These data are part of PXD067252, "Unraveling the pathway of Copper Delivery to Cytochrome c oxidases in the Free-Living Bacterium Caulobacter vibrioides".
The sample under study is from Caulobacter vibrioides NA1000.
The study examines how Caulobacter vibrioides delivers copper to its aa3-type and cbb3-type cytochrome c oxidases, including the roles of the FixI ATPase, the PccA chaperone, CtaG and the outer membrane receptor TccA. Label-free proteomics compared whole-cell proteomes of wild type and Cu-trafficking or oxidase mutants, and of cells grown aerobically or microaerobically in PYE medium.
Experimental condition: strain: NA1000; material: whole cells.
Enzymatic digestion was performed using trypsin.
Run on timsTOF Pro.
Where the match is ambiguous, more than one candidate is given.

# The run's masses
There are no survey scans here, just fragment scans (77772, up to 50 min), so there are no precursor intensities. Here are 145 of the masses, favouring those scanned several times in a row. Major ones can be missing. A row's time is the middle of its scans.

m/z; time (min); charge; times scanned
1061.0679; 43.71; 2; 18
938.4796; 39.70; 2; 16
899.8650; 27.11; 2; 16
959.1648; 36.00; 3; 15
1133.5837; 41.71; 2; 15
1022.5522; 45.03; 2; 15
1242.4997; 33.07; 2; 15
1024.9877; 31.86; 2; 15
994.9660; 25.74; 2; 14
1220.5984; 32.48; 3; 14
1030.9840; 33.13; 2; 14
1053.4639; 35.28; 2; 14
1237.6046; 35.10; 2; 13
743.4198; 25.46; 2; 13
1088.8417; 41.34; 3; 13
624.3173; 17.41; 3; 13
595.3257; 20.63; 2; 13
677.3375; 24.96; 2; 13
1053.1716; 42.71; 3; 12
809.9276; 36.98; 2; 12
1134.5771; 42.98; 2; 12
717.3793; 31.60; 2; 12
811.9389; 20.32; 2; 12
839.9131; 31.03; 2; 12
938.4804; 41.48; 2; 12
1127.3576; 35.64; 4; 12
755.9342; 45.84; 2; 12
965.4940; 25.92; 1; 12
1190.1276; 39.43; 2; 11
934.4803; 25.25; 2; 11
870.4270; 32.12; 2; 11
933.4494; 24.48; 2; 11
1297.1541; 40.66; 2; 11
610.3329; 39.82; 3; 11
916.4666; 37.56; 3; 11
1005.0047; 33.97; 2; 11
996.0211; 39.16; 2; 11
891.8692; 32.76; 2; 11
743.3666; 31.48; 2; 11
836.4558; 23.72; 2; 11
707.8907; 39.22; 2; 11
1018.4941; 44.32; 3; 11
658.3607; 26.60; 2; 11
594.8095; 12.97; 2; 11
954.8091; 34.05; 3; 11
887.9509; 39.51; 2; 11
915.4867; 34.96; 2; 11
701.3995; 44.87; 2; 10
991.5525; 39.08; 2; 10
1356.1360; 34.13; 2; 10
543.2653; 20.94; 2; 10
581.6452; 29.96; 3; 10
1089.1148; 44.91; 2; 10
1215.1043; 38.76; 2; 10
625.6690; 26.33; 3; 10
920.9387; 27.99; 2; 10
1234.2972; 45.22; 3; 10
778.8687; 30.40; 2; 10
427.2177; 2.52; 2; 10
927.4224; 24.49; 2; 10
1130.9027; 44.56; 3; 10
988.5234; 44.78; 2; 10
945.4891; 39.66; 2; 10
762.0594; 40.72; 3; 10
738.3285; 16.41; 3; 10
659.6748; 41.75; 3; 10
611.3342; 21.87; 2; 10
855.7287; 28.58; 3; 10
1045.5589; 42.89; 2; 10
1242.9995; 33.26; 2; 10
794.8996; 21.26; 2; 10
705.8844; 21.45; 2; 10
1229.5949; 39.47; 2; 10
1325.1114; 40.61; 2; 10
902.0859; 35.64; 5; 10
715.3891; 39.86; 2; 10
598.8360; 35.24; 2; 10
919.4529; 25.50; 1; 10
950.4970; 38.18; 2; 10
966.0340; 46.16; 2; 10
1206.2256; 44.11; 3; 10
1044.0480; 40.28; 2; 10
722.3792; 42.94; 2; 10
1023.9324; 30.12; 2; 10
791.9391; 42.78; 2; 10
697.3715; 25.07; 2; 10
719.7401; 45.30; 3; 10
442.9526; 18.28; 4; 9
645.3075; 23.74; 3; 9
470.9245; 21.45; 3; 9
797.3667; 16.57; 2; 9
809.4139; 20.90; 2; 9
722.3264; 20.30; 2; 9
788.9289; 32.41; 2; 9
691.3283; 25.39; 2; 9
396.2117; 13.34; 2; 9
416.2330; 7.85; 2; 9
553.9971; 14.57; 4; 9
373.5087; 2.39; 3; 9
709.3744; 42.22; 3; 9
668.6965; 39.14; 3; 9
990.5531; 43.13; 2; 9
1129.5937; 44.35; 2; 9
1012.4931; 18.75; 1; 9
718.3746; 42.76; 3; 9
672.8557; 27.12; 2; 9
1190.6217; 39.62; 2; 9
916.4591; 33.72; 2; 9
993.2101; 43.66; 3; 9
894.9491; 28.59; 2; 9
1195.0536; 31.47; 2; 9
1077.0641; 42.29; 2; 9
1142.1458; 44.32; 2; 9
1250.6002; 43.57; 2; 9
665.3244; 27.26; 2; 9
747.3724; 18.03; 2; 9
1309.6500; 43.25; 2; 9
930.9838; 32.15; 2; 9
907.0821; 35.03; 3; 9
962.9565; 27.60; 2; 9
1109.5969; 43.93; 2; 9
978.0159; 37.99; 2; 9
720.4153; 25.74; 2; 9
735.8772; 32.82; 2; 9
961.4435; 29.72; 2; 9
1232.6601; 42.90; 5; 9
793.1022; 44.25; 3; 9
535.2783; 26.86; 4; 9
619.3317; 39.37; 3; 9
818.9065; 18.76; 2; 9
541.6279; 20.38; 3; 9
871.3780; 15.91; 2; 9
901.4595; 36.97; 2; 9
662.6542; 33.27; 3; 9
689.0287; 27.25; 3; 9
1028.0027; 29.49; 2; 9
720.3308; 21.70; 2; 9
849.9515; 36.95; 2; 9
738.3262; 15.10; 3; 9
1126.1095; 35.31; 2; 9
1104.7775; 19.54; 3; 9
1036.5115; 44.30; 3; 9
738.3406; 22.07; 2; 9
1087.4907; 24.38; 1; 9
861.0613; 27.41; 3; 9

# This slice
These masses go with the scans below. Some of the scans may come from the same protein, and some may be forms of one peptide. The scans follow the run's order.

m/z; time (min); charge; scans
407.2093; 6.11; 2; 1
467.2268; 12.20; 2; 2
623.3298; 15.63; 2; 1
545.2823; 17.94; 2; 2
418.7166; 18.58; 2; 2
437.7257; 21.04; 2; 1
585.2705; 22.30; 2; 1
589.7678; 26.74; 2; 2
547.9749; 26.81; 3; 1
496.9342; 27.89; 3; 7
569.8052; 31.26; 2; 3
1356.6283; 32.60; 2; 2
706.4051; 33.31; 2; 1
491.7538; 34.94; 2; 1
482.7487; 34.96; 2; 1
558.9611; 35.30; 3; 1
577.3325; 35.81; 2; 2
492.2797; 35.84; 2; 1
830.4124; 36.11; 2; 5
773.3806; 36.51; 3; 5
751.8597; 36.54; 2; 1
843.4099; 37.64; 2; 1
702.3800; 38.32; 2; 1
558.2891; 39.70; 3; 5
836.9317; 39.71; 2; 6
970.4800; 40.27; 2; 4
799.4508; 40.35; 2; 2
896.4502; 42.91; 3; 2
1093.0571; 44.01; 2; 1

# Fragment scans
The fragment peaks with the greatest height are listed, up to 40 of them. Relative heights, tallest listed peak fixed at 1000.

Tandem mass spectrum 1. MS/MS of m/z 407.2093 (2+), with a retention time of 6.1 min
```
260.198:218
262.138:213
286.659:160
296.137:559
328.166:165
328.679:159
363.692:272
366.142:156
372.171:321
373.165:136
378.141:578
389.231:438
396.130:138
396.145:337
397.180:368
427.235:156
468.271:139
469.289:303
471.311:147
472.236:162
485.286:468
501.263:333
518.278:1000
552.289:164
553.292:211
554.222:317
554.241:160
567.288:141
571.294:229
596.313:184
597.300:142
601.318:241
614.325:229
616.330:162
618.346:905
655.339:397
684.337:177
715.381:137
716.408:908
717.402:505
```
Candidate: SAHEEIK
Conf.: 0.90
Other possibilities: none
Protein: Uncharacterized protein (CCNA_00236, A0A0H3C339)
Peak assignments:
260.20  y2
518.28  y4
655.34  y5
363.69  y6 2+
296.14  b3
554.22  b5
501.26  y4-NH3

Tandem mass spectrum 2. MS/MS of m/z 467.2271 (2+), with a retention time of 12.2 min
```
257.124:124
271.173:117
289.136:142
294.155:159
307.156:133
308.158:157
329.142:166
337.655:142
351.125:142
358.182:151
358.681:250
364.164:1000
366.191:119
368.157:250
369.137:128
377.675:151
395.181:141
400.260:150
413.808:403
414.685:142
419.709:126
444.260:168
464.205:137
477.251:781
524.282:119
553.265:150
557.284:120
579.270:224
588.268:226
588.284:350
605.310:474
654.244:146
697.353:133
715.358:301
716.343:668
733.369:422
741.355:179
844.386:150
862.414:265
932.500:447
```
Candidate: AEQQIGC(cam)K
Conf.: 0.99
Other possibilities: none
Protein: Uncharacterized protein (CCNA_02748, A0A0H3C9W7)
Peak assignments:
364.16  y3
477.25  y4
605.31  y5
733.37  y6
862.41  y7
329.14  b3
289.14  y2-H2O
588.28  y5-NH3
716.34  y6-NH3
553.27  b5-NH3
257.12  int(QQ)

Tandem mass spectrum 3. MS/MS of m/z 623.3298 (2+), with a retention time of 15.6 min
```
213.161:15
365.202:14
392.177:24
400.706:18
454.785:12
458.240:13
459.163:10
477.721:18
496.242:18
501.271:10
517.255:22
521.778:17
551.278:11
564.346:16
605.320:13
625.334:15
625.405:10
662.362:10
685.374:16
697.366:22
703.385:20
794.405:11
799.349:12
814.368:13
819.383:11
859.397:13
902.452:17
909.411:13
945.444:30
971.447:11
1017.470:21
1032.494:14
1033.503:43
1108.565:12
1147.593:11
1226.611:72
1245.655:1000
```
Candidate: VIASGDVEGSRR
Conf.: 0.60
Other possibilities: none
Protein: GntR-family transcriptional regulator (CCNA_02744, A0A0H3CAL5), if the peptide is right
Peak assignments:
703.39  y6
1033.50  y10
517.26  y10 2+
213.16  b2
458.24  y4-NH3
685.37  y6-H2O
400.71  y7-H2O 2+
945.44  y9-NH3
1245.66  precursor

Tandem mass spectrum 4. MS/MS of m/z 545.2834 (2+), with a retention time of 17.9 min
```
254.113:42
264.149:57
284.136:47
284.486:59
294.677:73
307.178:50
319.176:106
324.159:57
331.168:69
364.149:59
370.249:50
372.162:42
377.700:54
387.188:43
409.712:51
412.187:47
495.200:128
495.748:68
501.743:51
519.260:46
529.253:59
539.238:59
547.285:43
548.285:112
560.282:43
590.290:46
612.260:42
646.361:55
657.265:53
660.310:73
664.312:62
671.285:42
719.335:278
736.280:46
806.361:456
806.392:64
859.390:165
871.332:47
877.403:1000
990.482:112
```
Candidate: VIASGDVEGSR
Conf.: 0.99
Other possibilities: none
Protein: GntR-family transcriptional regulator (CCNA_02744, A0A0H3CAL5)
Peak assignments:
319.18  y3
547.29  y5
719.34  y7
806.36  y8
877.40  y9
990.48  y10
495.75  y10 2+
859.39  y9-H2O

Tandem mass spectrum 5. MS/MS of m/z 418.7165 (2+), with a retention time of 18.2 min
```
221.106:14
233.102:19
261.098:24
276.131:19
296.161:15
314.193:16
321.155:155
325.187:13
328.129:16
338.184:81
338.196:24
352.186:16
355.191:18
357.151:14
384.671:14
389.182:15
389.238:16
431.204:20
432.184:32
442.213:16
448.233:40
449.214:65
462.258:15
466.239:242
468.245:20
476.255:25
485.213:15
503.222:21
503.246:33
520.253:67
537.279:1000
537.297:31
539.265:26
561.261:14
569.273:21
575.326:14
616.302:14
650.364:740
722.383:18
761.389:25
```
Candidate: GELAQYR
Conf.: 0.99
Other possibilities: none
Protein: ATP synthase subunit alpha (atpA, B8H5I2)
Peak assignments:
338.18  y2
466.24  y3
537.28  y4
650.36  y5
321.16  y2-NH3
448.23  y3-H2O
449.21  y3-NH3
520.25  y4-NH3
761.39  y6-H2O

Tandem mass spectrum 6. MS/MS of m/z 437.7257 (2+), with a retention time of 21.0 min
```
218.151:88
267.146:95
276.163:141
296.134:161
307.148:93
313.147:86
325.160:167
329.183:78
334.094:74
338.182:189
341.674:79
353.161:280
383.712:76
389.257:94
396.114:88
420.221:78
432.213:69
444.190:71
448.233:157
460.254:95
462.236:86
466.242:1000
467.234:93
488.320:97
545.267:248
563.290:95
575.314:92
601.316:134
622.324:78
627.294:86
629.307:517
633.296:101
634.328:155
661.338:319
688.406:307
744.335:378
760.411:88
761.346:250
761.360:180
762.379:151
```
Candidate: not identified

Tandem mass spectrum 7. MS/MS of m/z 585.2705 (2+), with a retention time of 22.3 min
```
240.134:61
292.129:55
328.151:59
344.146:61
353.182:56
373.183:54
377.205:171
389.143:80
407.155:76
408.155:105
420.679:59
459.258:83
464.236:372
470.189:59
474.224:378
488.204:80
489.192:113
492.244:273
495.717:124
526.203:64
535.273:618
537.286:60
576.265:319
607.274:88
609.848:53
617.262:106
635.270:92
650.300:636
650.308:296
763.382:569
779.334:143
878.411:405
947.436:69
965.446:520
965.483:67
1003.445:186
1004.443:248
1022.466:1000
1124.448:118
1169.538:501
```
Candidate: FGSDLDASTQ(deam)K
Conf.: 0.98
Other possibilities: none
Protein: ATP synthase subunit alpha (atpA, B8H5I2)
Peak assignments:
377.21  y3
464.24  y4
535.27  y5
650.30  y6
763.38  y7
878.41  y8
965.45  y9
1022.47  y10
292.13  b3
407.16  b4
635.27  b6
947.44  y9-H2O
474.22  y9-H2O 2+
389.14  b4-H2O
617.26  b6-H2O
607.27  a6
576.27  precursor-H2O 2+
1169.54  precursor
344.15  int(DLD)

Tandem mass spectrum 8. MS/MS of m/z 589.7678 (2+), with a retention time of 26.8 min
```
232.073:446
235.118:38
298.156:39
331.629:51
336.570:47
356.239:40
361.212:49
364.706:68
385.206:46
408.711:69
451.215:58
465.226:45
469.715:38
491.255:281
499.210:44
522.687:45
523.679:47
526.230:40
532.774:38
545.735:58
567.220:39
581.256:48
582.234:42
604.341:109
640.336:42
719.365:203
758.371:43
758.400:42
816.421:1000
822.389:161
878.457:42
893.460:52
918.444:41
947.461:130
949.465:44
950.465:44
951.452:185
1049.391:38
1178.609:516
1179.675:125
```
Candidate: AC(cam)MPDLSGTAR
Conf.: 0.99
Other possibilities: none
Protein: Uncharacterized protein (CCNA_00236, A0A0H3C339)
Peak assignments:
491.26  y5
604.34  y6
719.37  y7
816.42  y8
408.71  y8 2+
947.46  y9
232.07  b2
465.23  y9-H2O 2+
545.74  y10-NH3 2+
581.26  precursor-NH3 2+

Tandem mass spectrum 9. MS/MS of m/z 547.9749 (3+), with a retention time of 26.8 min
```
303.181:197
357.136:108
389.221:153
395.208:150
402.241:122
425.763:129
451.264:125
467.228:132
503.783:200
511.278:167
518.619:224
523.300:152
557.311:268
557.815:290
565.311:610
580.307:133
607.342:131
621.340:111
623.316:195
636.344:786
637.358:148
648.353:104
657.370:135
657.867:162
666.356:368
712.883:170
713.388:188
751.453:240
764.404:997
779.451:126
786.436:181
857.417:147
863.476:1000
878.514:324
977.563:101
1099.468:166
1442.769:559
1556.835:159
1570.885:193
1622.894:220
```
Candidate: AKETVHIVQAYVAGR
Conf.: 0.99
Other possibilities: none
Protein: Uncharacterized protein (CCNA_02748, A0A0H3C9W7)
Peak assignments:
303.18  y3
402.24  y4
565.31  y5
636.34  y6
764.40  y7
863.48  y8
557.31  y10 2+
657.37  y12 2+
1442.77  y13
1570.89  y14
666.36  b6
779.45  b7
878.51  b8
503.78  b9 2+
712.88  y13-H2O 2+
713.39  y13-NH3 2+
511.28  b5-H2O
648.35  b6-H2O
451.26  int(TVHI)
467.23  int(ETVH)
557.82  y10 2+ M+1
657.87  y12 2+ M+1

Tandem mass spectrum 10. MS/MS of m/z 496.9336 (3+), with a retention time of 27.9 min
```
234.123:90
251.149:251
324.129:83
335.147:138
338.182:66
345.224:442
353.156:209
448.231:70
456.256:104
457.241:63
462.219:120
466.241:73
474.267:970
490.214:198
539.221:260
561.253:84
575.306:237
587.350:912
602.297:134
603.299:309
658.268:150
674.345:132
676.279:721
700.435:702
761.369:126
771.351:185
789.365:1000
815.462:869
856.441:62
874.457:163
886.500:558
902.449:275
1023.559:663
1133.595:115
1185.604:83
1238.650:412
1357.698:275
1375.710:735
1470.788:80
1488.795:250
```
Candidate: LHSQHADLLEGIR
Conf.: 0.99
Other possibilities: none
Protein: ATP synthase subunit alpha (atpA, B8H5I2)
Peak assignments:
345.22  y3
474.27  y4
587.35  y5
700.44  y6
815.46  y7
886.50  y8
1023.56  y9
1238.65  y11
1375.71  y12
251.15  b2
338.18  b3
466.24  b4
603.30  b5
789.37  b7
902.45  b8
456.26  y4-H2O
457.24  y4-NH3
1357.70  y12-H2O
448.23  b4-H2O
771.35  b7-H2O
575.31  a5
761.37  a7
874.46  a8
1488.80  precursor
324.13  int(HAD)
335.15  int(HSQ-H2O)
353.16  int(HSQ)
490.21  int(HSQH)

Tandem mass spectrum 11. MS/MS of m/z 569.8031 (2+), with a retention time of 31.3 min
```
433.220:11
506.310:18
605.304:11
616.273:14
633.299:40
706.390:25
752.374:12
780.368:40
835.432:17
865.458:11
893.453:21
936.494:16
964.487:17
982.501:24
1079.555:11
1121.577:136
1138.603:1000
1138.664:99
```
Candidate: RFEAEFLAR
Conf.: 0.90
Other possibilities: none
Protein: ATP synthase subunit alpha (atpA, B8H5I2)
Peak assignments:
506.31  y4
706.39  y6
835.43  y7
982.50  y8
433.22  b3
633.30  b5
780.37  b6
893.45  b7
964.49  b8
616.27  b5-NH3
605.30  a5
752.37  a6
865.46  a7
936.49  a8
1138.60  precursor

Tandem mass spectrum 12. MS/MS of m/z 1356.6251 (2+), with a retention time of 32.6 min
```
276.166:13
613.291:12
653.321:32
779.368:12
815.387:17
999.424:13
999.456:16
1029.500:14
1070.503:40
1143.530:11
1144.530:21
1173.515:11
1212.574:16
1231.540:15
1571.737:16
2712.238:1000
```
Candidate: no confident match

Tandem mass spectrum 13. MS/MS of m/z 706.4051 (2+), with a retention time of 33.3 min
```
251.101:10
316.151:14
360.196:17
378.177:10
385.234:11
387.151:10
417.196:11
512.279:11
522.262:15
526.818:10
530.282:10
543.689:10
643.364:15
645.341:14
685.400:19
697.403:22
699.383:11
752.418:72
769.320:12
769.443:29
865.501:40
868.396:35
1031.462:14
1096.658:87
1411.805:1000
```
Candidate: SIDTLIPVGRGQR
Conf.: 0.90
Other possibilities: none
Protein: ATP synthase subunit alpha (atpA, B8H5I2)
Peak assignments:
360.20  y3
769.44  y7
1096.66  y10
316.15  b3
417.20  b4
530.28  b5
643.36  b6
526.82  b10 2+
752.42  y7-NH3
865.50  y8-NH3
512.28  b5-H2O
697.40  precursor-H2O 2+
1411.81  precursor

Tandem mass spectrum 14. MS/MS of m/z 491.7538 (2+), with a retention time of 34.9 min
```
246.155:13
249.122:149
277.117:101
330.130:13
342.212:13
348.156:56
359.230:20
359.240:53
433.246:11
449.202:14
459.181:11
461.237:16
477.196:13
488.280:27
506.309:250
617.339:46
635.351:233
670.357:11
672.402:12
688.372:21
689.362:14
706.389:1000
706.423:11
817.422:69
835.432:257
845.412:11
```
Compared with scan 11, this peptide measures about 156.10 Da lighter. Shared peaks include scan 11's y4, y6 and y7. Moved by the same mass: scan 11's b3 to 277.12 (b2 here), b5 to 477.20 (b4 here).
Candidate: FEAEFLAR
Conf.: 0.99
Other possibilities: none
Protein: ATP synthase subunit alpha (atpA, B8H5I2)
Peak assignments:
246.16  y2
359.24  y3
506.31  y4
635.35  y5
706.39  y6
835.43  y7
277.12  b2
348.16  b3
477.20  b4
342.21  y3-NH3
617.34  y5-H2O
688.37  y6-H2O
689.36  y6-NH3
817.42  y7-H2O
249.12  a2
449.20  a4
330.13  int(EAE)
461.24  int(AEFL)

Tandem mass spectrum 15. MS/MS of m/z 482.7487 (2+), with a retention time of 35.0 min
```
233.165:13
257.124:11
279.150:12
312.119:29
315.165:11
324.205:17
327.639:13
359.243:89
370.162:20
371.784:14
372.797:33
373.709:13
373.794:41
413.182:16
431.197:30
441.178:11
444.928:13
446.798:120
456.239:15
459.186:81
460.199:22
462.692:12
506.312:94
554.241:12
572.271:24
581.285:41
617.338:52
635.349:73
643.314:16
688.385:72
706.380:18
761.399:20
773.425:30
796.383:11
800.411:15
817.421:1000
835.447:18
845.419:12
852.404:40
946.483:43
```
Candidate: no confident match

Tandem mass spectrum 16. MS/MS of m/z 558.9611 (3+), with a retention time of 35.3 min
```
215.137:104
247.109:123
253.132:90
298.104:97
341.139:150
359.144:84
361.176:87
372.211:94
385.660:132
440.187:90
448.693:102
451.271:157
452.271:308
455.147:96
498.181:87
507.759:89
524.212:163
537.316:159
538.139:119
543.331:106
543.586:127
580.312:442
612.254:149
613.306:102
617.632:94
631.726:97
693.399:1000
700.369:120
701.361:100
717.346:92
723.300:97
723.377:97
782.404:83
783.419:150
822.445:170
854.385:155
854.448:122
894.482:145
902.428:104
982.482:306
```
Candidate: LKPQDAEAEIEYLR
Conf.: 0.90
Other possibilities: none
Protein: Uncharacterized protein (CCNA_00236, A0A0H3C339)
Peak assignments:
451.27  y3
580.31  y4
693.40  y5
822.45  y6
717.35  y12 2+
782.40  b7
982.48  b9

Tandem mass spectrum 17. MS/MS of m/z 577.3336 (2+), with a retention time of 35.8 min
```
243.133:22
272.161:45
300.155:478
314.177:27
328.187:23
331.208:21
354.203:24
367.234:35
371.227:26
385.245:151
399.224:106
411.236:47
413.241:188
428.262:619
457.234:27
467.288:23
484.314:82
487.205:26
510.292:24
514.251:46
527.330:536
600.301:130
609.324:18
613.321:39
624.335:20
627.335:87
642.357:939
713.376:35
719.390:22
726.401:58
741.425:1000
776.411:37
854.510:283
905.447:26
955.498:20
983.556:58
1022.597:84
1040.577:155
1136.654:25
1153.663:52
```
Candidate: LGEIVDVPVGR
Conf.: 0.99
Other possibilities: none
Protein: ATP synthase subunit alpha (atpA, B8H5I2)
Peak assignments:
331.21  y3
428.26  y4
527.33  y5
642.36  y6
741.43  y7
854.51  y8
983.56  y9
1040.58  y10
300.16  b3
413.24  b4
627.34  b6
726.40  b7
411.24  y4-NH3
609.32  b6-H2O
272.16  a3
385.25  a4
1153.66  precursor
243.13  int(EI)
328.19  int(IVD)
399.22  int(GEIV)
Probably mixed in: HDPHLLIEGC(cam)LIASR, charge 3, m/z 577.64; its peaks: b4 487.21, b6 713.38, y6 719.39, y7 776.41, y8 905.45, b8 955.50

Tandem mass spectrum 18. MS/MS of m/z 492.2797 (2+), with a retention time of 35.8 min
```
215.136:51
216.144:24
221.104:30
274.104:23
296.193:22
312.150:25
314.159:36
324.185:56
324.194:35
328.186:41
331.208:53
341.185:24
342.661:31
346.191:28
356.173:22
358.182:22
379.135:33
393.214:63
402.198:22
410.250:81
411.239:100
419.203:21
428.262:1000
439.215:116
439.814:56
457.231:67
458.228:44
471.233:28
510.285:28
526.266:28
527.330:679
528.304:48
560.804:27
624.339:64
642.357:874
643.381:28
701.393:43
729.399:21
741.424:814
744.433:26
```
Compared with scan 17, this peptide measures about 170.11 Da lighter. The peaks in common include that scan's y3, y4, y5, y6 and y7. Moved by the same mass: scan 17's b6 to 457.23 (b4 here).
Candidate: EIVDVPVGR
Conf.: 0.99
Other possibilities: none
Protein: ATP synthase subunit alpha (atpA, B8H5I2)
Peak assignments:
331.21  y3
428.26  y4
527.33  y5
642.36  y6
741.42  y7
457.23  b4
410.25  y4-H2O
411.24  y4-NH3
324.19  b3-H2O
439.22  b4-H2O
328.19  int(IVD)

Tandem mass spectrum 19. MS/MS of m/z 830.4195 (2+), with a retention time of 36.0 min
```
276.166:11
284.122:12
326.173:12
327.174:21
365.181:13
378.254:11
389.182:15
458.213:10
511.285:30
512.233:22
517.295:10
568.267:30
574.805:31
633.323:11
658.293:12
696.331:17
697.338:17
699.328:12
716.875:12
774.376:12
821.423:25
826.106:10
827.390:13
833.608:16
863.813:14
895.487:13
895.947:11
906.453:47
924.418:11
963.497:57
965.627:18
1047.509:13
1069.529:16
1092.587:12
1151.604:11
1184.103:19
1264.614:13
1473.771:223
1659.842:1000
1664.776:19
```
Candidate: GEPIDGKGPIQYTER
Conf.: 0.99
Other possibilities: none
Protein: ATP synthase subunit alpha (atpA, B8H5I2)
Peak assignments:
568.27  y4
696.33  y5
906.45  y7
963.50  y8
574.81  y10 2+
1473.77  y13
284.12  b3
512.23  b5
697.34  b7
1092.59  b11
821.42  precursor-H2O 2+
326.17  int(PID)
511.29  int(PIDGK)

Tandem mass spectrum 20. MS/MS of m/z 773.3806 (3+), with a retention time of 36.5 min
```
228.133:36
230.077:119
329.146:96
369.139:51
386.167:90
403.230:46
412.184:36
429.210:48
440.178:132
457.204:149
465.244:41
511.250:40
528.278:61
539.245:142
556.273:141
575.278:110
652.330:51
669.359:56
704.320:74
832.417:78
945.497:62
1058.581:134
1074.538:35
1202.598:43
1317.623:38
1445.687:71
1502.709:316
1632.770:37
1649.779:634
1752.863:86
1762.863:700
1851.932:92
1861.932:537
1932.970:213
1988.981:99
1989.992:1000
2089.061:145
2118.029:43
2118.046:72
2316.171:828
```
Candidate: DNVGAVIFGQDQEIKEGDEVR
Conf.: 0.98
Other possibilities: none
Protein: ATP synthase subunit alpha (atpA, B8H5I2)
Peak assignments:
403.23  y3
575.28  y5
704.32  y6
832.42  y7
945.50  y8
1074.54  y9
1202.60  y10
1317.62  y11
1445.69  y12
1502.71  y13
1649.78  y14
1762.86  y15
1861.93  y16
1932.97  y17
1989.99  y18
2089.06  y19
230.08  b2
329.15  b3
386.17  b4
457.20  b5
556.27  b6
669.36  b7
369.14  b4-NH3
440.18  b5-NH3
539.25  b6-NH3
652.33  b7-NH3
429.21  a5
528.28  a6
228.13  int(VGA)
Probably mixed in: VVEHVDITSYDARPIIDSMR, charge 3, m/z 772.73; its peaks: b4 465.24, y9 1058.58, y15 1752.86, y16 1851.93, y17 1988.98, y18 2118.03

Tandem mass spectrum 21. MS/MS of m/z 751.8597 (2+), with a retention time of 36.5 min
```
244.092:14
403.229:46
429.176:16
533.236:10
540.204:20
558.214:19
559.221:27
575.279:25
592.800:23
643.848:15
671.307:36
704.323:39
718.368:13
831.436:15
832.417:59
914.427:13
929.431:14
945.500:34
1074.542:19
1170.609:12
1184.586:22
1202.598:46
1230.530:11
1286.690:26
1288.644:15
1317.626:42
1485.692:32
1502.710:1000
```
Against scan 20, this peptide measures about 815.42 Da lighter. Recurring here: scan 20's y3, y5, y6, y7, y8, y9, y10 and y11.
Candidate: GQDQEIKEGDEVR
Conf.: 0.99
Other possibilities: none
Protein: ATP synthase subunit alpha (atpA, B8H5I2)
Peak assignments:
403.23  y3
575.28  y5
704.32  y6
832.42  y7
945.50  y8
1074.54  y9
1202.60  y10
1317.63  y11
429.18  b4
558.21  b5
671.31  b6
1184.59  y10-H2O
592.80  y10-H2O 2+
540.20  b5-H2O
1502.71  precursor

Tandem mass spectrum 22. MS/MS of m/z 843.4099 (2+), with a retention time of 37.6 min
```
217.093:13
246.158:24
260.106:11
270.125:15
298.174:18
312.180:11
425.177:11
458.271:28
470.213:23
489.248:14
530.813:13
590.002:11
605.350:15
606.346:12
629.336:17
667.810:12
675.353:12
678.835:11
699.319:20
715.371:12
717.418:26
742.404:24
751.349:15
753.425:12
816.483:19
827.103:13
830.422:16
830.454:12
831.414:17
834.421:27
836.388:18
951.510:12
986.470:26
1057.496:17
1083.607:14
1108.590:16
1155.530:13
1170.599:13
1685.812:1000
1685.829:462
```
Candidate: LSEWLAEDHFPSVR
Conf.: 0.90
Other possibilities: none
Protein: Uncharacterized protein (CCNA_00236, A0A0H3C339)
Peak assignments:
458.27  y4
605.35  y5
742.40  y6
986.47  y8
1057.50  y9
1170.60  y10
678.84  y11 2+
629.34  b5
834.42  precursor-H2O 2+
1685.83  precursor

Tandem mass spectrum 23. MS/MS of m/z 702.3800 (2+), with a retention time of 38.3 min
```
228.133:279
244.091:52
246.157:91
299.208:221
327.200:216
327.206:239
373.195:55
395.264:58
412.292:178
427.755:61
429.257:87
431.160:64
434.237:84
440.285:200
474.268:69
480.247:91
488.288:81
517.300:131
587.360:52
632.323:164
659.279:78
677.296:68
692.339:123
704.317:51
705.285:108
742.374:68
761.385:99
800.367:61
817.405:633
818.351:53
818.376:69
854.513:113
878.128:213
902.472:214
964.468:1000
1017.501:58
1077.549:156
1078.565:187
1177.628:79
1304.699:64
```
Candidate: VGAVIFGQDQEIK
Conf.: 0.99
Other possibilities: none
Protein: ATP synthase subunit alpha (atpA, B8H5I2)
Peak assignments:
517.30  y4
632.32  y5
817.41  y7
964.47  y8
1077.55  y9
1304.70  y12
228.13  b3
327.20  b4
440.29  b5
587.36  b6
742.37  y6-H2O
800.37  y7-NH3
299.21  a4
412.29  a5
244.09  int(QD)

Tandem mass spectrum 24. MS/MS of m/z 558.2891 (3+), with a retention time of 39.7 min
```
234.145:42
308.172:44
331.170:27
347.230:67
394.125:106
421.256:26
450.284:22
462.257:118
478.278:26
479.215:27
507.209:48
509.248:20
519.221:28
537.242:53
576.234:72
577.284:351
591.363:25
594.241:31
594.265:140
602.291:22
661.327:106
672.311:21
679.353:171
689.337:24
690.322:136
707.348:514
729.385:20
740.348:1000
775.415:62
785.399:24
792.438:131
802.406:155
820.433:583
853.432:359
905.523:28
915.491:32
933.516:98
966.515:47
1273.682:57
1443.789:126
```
Candidate: DNGLHGLIIYDDLSK
Conf.: 0.99
Other possibilities: none
Protein: ATP synthase subunit alpha (atpA, B8H5I2)
Peak assignments:
234.15  y2
347.23  y3
462.26  y4
577.28  y5
740.35  y6
853.43  y7
966.52  y8
1273.68  y11
1443.79  y13
537.24  b5
594.27  b6
707.35  b7
820.43  b8
933.52  b9
689.34  b7-H2O
690.32  b7-NH3
509.25  a5
679.35  a7
792.44  a8
905.52  a9
308.17  int(GLH)
394.13  int(YDD)
421.26  int(LHGL)
507.21  int(IYDD)

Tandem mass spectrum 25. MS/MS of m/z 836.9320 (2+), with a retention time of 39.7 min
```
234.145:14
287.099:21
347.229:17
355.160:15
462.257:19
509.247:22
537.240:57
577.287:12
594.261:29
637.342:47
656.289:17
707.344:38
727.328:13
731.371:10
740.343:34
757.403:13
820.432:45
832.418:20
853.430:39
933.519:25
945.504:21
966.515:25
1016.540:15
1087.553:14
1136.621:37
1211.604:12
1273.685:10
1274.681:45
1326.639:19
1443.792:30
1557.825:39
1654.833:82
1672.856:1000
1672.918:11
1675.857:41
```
The same neutral mass as scan 24, in a different charge state and at about the same time. Shared peaks include that scan's y3, y4, y5, y6, y7, y8, y11 and y13.
Candidate: DNGLHGLIIYDDLSK
Conf.: 0.99
Other possibilities: none
Protein: ATP synthase subunit alpha (atpA, B8H5I2)
Peak assignments:
234.15  y2
347.23  y3
462.26  y4
577.29  y5
740.34  y6
853.43  y7
966.52  y8
1136.62  y10
1273.69  y11
637.34  y11 2+
1443.79  y13
1557.83  y14
287.10  b3
537.24  b5
594.26  b6
707.34  b7
820.43  b8
933.52  b9
1211.60  b11
1326.64  b12
509.25  a5
1672.86  precursor
Probably mixed in: DPAATEAALTALEDGAR, charge 2, m/z 836.41; its peaks: b4 355.16, b7 656.29, b8 727.33, y7 731.37, y8 832.42, y9 945.50, y10 1016.54

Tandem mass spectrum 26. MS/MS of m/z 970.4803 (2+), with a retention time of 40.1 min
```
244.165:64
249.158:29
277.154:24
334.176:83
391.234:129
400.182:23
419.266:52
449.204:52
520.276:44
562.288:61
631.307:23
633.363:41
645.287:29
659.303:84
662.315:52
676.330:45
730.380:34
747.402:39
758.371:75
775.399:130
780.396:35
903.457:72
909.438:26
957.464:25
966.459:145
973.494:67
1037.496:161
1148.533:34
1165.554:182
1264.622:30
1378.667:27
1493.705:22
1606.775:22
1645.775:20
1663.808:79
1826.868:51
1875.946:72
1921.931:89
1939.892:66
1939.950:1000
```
Candidate: IYGLDNVQAGEM(ox)LEFPK
Conf.: 0.99
Other possibilities: none
Protein: ATP synthase subunit alpha (atpA, B8H5I2)
Peak assignments:
244.17  y2
391.23  y3
520.28  y4
633.36  y5
780.40  y6
909.44  y7
966.46  y8
1037.50  y9
1165.55  y10
1264.62  y11
1378.67  y12
1493.71  y13
1606.78  y14
1663.81  y15
1826.87  y16
277.15  b2
334.18  b3
562.29  b5
676.33  b6
775.40  b7
903.46  b8
973.49  y9-CH4SO
1148.53  y10-NH3
1645.78  y15-H2O
659.30  b6-NH3
758.37  b7-NH3
957.46  b9-NH3
249.16  a2
747.40  a7
1939.95  precursor
400.18  int(GLDN)
449.20  int(YGLD)

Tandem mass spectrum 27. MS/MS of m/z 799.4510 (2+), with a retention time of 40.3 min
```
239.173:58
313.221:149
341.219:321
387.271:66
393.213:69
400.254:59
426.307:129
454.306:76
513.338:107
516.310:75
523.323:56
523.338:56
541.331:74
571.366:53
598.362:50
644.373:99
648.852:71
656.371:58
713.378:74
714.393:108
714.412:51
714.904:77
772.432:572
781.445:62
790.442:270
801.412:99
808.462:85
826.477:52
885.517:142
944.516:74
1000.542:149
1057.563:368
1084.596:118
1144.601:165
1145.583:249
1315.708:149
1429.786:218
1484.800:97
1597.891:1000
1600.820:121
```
Candidate: LGLGLSGDLGAQEIVR
Conf.: 0.99
Other possibilities: none
Protein: Cupin superfamily protein (CCNA_00552, A0A0H3C403)
Peak assignments:
387.27  y3
516.31  y4
644.37  y5
772.43  y7
885.52  y8
1000.54  y9
1057.56  y10
1144.60  y11
714.39  y14 2+
1484.80  y15
341.22  b4
454.31  b5
541.33  b6
598.36  b7
713.38  b8
826.48  b9
648.85  y13-H2O 2+
523.32  b6-H2O
808.46  b9-H2O
313.22  a4
426.31  a5
513.34  a6
790.44  precursor-H2O 2+
1597.89  precursor

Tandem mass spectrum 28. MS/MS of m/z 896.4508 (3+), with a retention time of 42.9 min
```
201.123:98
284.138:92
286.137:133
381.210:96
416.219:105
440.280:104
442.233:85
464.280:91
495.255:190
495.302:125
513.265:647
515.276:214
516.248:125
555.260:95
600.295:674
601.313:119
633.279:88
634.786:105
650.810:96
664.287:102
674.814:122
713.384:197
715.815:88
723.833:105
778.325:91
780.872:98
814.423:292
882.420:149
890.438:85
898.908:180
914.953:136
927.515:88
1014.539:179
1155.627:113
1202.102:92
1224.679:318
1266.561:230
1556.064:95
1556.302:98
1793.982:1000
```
Candidate: VDAVETWHYYAGAPISLTLSPPDGK
Conf.: 0.90
Other possibilities: none
Protein: Cupin superfamily protein (CCNA_00552, A0A0H3C403)
Peak assignments:
416.22  y4
513.27  y5
600.30  y6
713.38  y7
814.42  y8
927.52  y9
1014.54  y10
1224.68  y12
286.14  b3
780.87  b14 2+
495.26  y5-H2O
890.44  precursor-H2O 3+
201.12  int(IS)
516.25  int(VETW)

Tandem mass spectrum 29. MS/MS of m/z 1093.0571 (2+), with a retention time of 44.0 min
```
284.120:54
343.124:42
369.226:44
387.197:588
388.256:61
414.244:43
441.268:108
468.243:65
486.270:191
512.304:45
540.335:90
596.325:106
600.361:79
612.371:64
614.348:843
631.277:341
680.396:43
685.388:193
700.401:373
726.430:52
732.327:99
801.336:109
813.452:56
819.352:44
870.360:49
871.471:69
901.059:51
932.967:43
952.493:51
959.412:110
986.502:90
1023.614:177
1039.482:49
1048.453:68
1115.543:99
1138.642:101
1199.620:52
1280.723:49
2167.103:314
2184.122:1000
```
Candidate: LVLDVAN(deam)SSGLEDWAPELQK
Conf.: 0.80
Other possibilities: none
Protein: GntR-family transcriptional regulator (CCNA_02744, A0A0H3CAL5), if the peptide is right
Peak assignments:
388.26  y3
614.35  y5
685.39  y6
871.47  y7
986.50  y8
1115.54  y9
441.27  b4
540.34  b5
1199.62  b12
468.24  int(PELQ)

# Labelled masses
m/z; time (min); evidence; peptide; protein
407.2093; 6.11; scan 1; SAHEEIK; Uncharacterized protein (A0A0H3C339)
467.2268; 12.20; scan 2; AEQQIGC(cam)K; Uncharacterized protein (A0A0H3C9W7)
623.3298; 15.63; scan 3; VIASGDVEGSRR (uncertain); GntR-family transcriptional regulator (A0A0H3CAL5), if the peptide is right
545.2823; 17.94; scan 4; VIASGDVEGSR; GntR-family transcriptional regulator (A0A0H3CAL5)
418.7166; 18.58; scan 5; GELAQYR; atpA
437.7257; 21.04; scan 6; unassigned; -
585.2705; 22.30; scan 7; FGSDLDASTQ(deam)K; atpA
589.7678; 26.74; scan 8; AC(cam)MPDLSGTAR; Uncharacterized protein (A0A0H3C339)
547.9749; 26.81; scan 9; AKETVHIVQAYVAGR; Uncharacterized protein (A0A0H3C9W7)
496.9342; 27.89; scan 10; LHSQHADLLEGIR; atpA
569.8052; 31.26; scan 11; RFEAEFLAR; atpA
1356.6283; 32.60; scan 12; unassigned; -
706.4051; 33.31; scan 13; SIDTLIPVGRGQR; atpA
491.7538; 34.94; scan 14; FEAEFLAR; atpA
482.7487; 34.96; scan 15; unassigned; -
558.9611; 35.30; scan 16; LKPQDAEAEIEYLR; Uncharacterized protein (A0A0H3C339)
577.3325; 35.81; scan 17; LGEIVDVPVGR; atpA
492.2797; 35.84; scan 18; EIVDVPVGR; atpA
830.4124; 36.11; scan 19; GEPIDGKGPIQYTER; atpA
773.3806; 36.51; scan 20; DNVGAVIFGQDQEIKEGDEVR; atpA
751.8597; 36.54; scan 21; GQDQEIKEGDEVR; atpA
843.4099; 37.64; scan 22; LSEWLAEDHFPSVR; Uncharacterized protein (A0A0H3C339)
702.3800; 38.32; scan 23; VGAVIFGQDQEIK; atpA
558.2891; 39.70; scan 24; DNGLHGLIIYDDLSK; atpA
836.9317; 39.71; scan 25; DNGLHGLIIYDDLSK; atpA
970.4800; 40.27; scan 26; IYGLDNVQAGEM(ox)LEFPK; atpA
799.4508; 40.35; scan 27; LGLGLSGDLGAQEIVR; Cupin superfamily protein (A0A0H3C403)
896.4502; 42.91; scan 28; VDAVETWHYYAGAPISLTLSPPDGK; Cupin superfamily protein (A0A0H3C403)
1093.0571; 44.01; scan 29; LVLDVAN(deam)SSGLEDWAPELQK (uncertain); GntR-family transcriptional regulator (A0A0H3CAL5), if the peptide is right

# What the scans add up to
- Scans 1, 8, 16 and 22: 4 peptides of Uncharacterized protein (CCNA_00236, A0A0H3C339). These scans cover residues 302-312, 314-327, 344-357 and 402-408 of its 565 residues.
- Scans 2 and 9: 2 peptides of Uncharacterized protein (CCNA_02748, A0A0H3C9W7). These scans cover residues 2-16 and 22-29 of its 82 residues.
- Scans 5, 7, 10, 11, 13, 14, 17, 18, 19, 20, 21, 23, 24, 25 and 26: 14 peptides of ATP synthase subunit alpha (atpA, B8H5I2). These scans cover residues 41-57, 70-90, 92-102, 113-127, 153-165, 260-274, 393-399, 407-417 and 464-485 of its 510 residues.
- Scans 27 and 28: 2 peptides of Cupin superfamily protein (CCNA_00552, A0A0H3C403). These scans cover residues 7-22 and 69-93 of its 156 residues.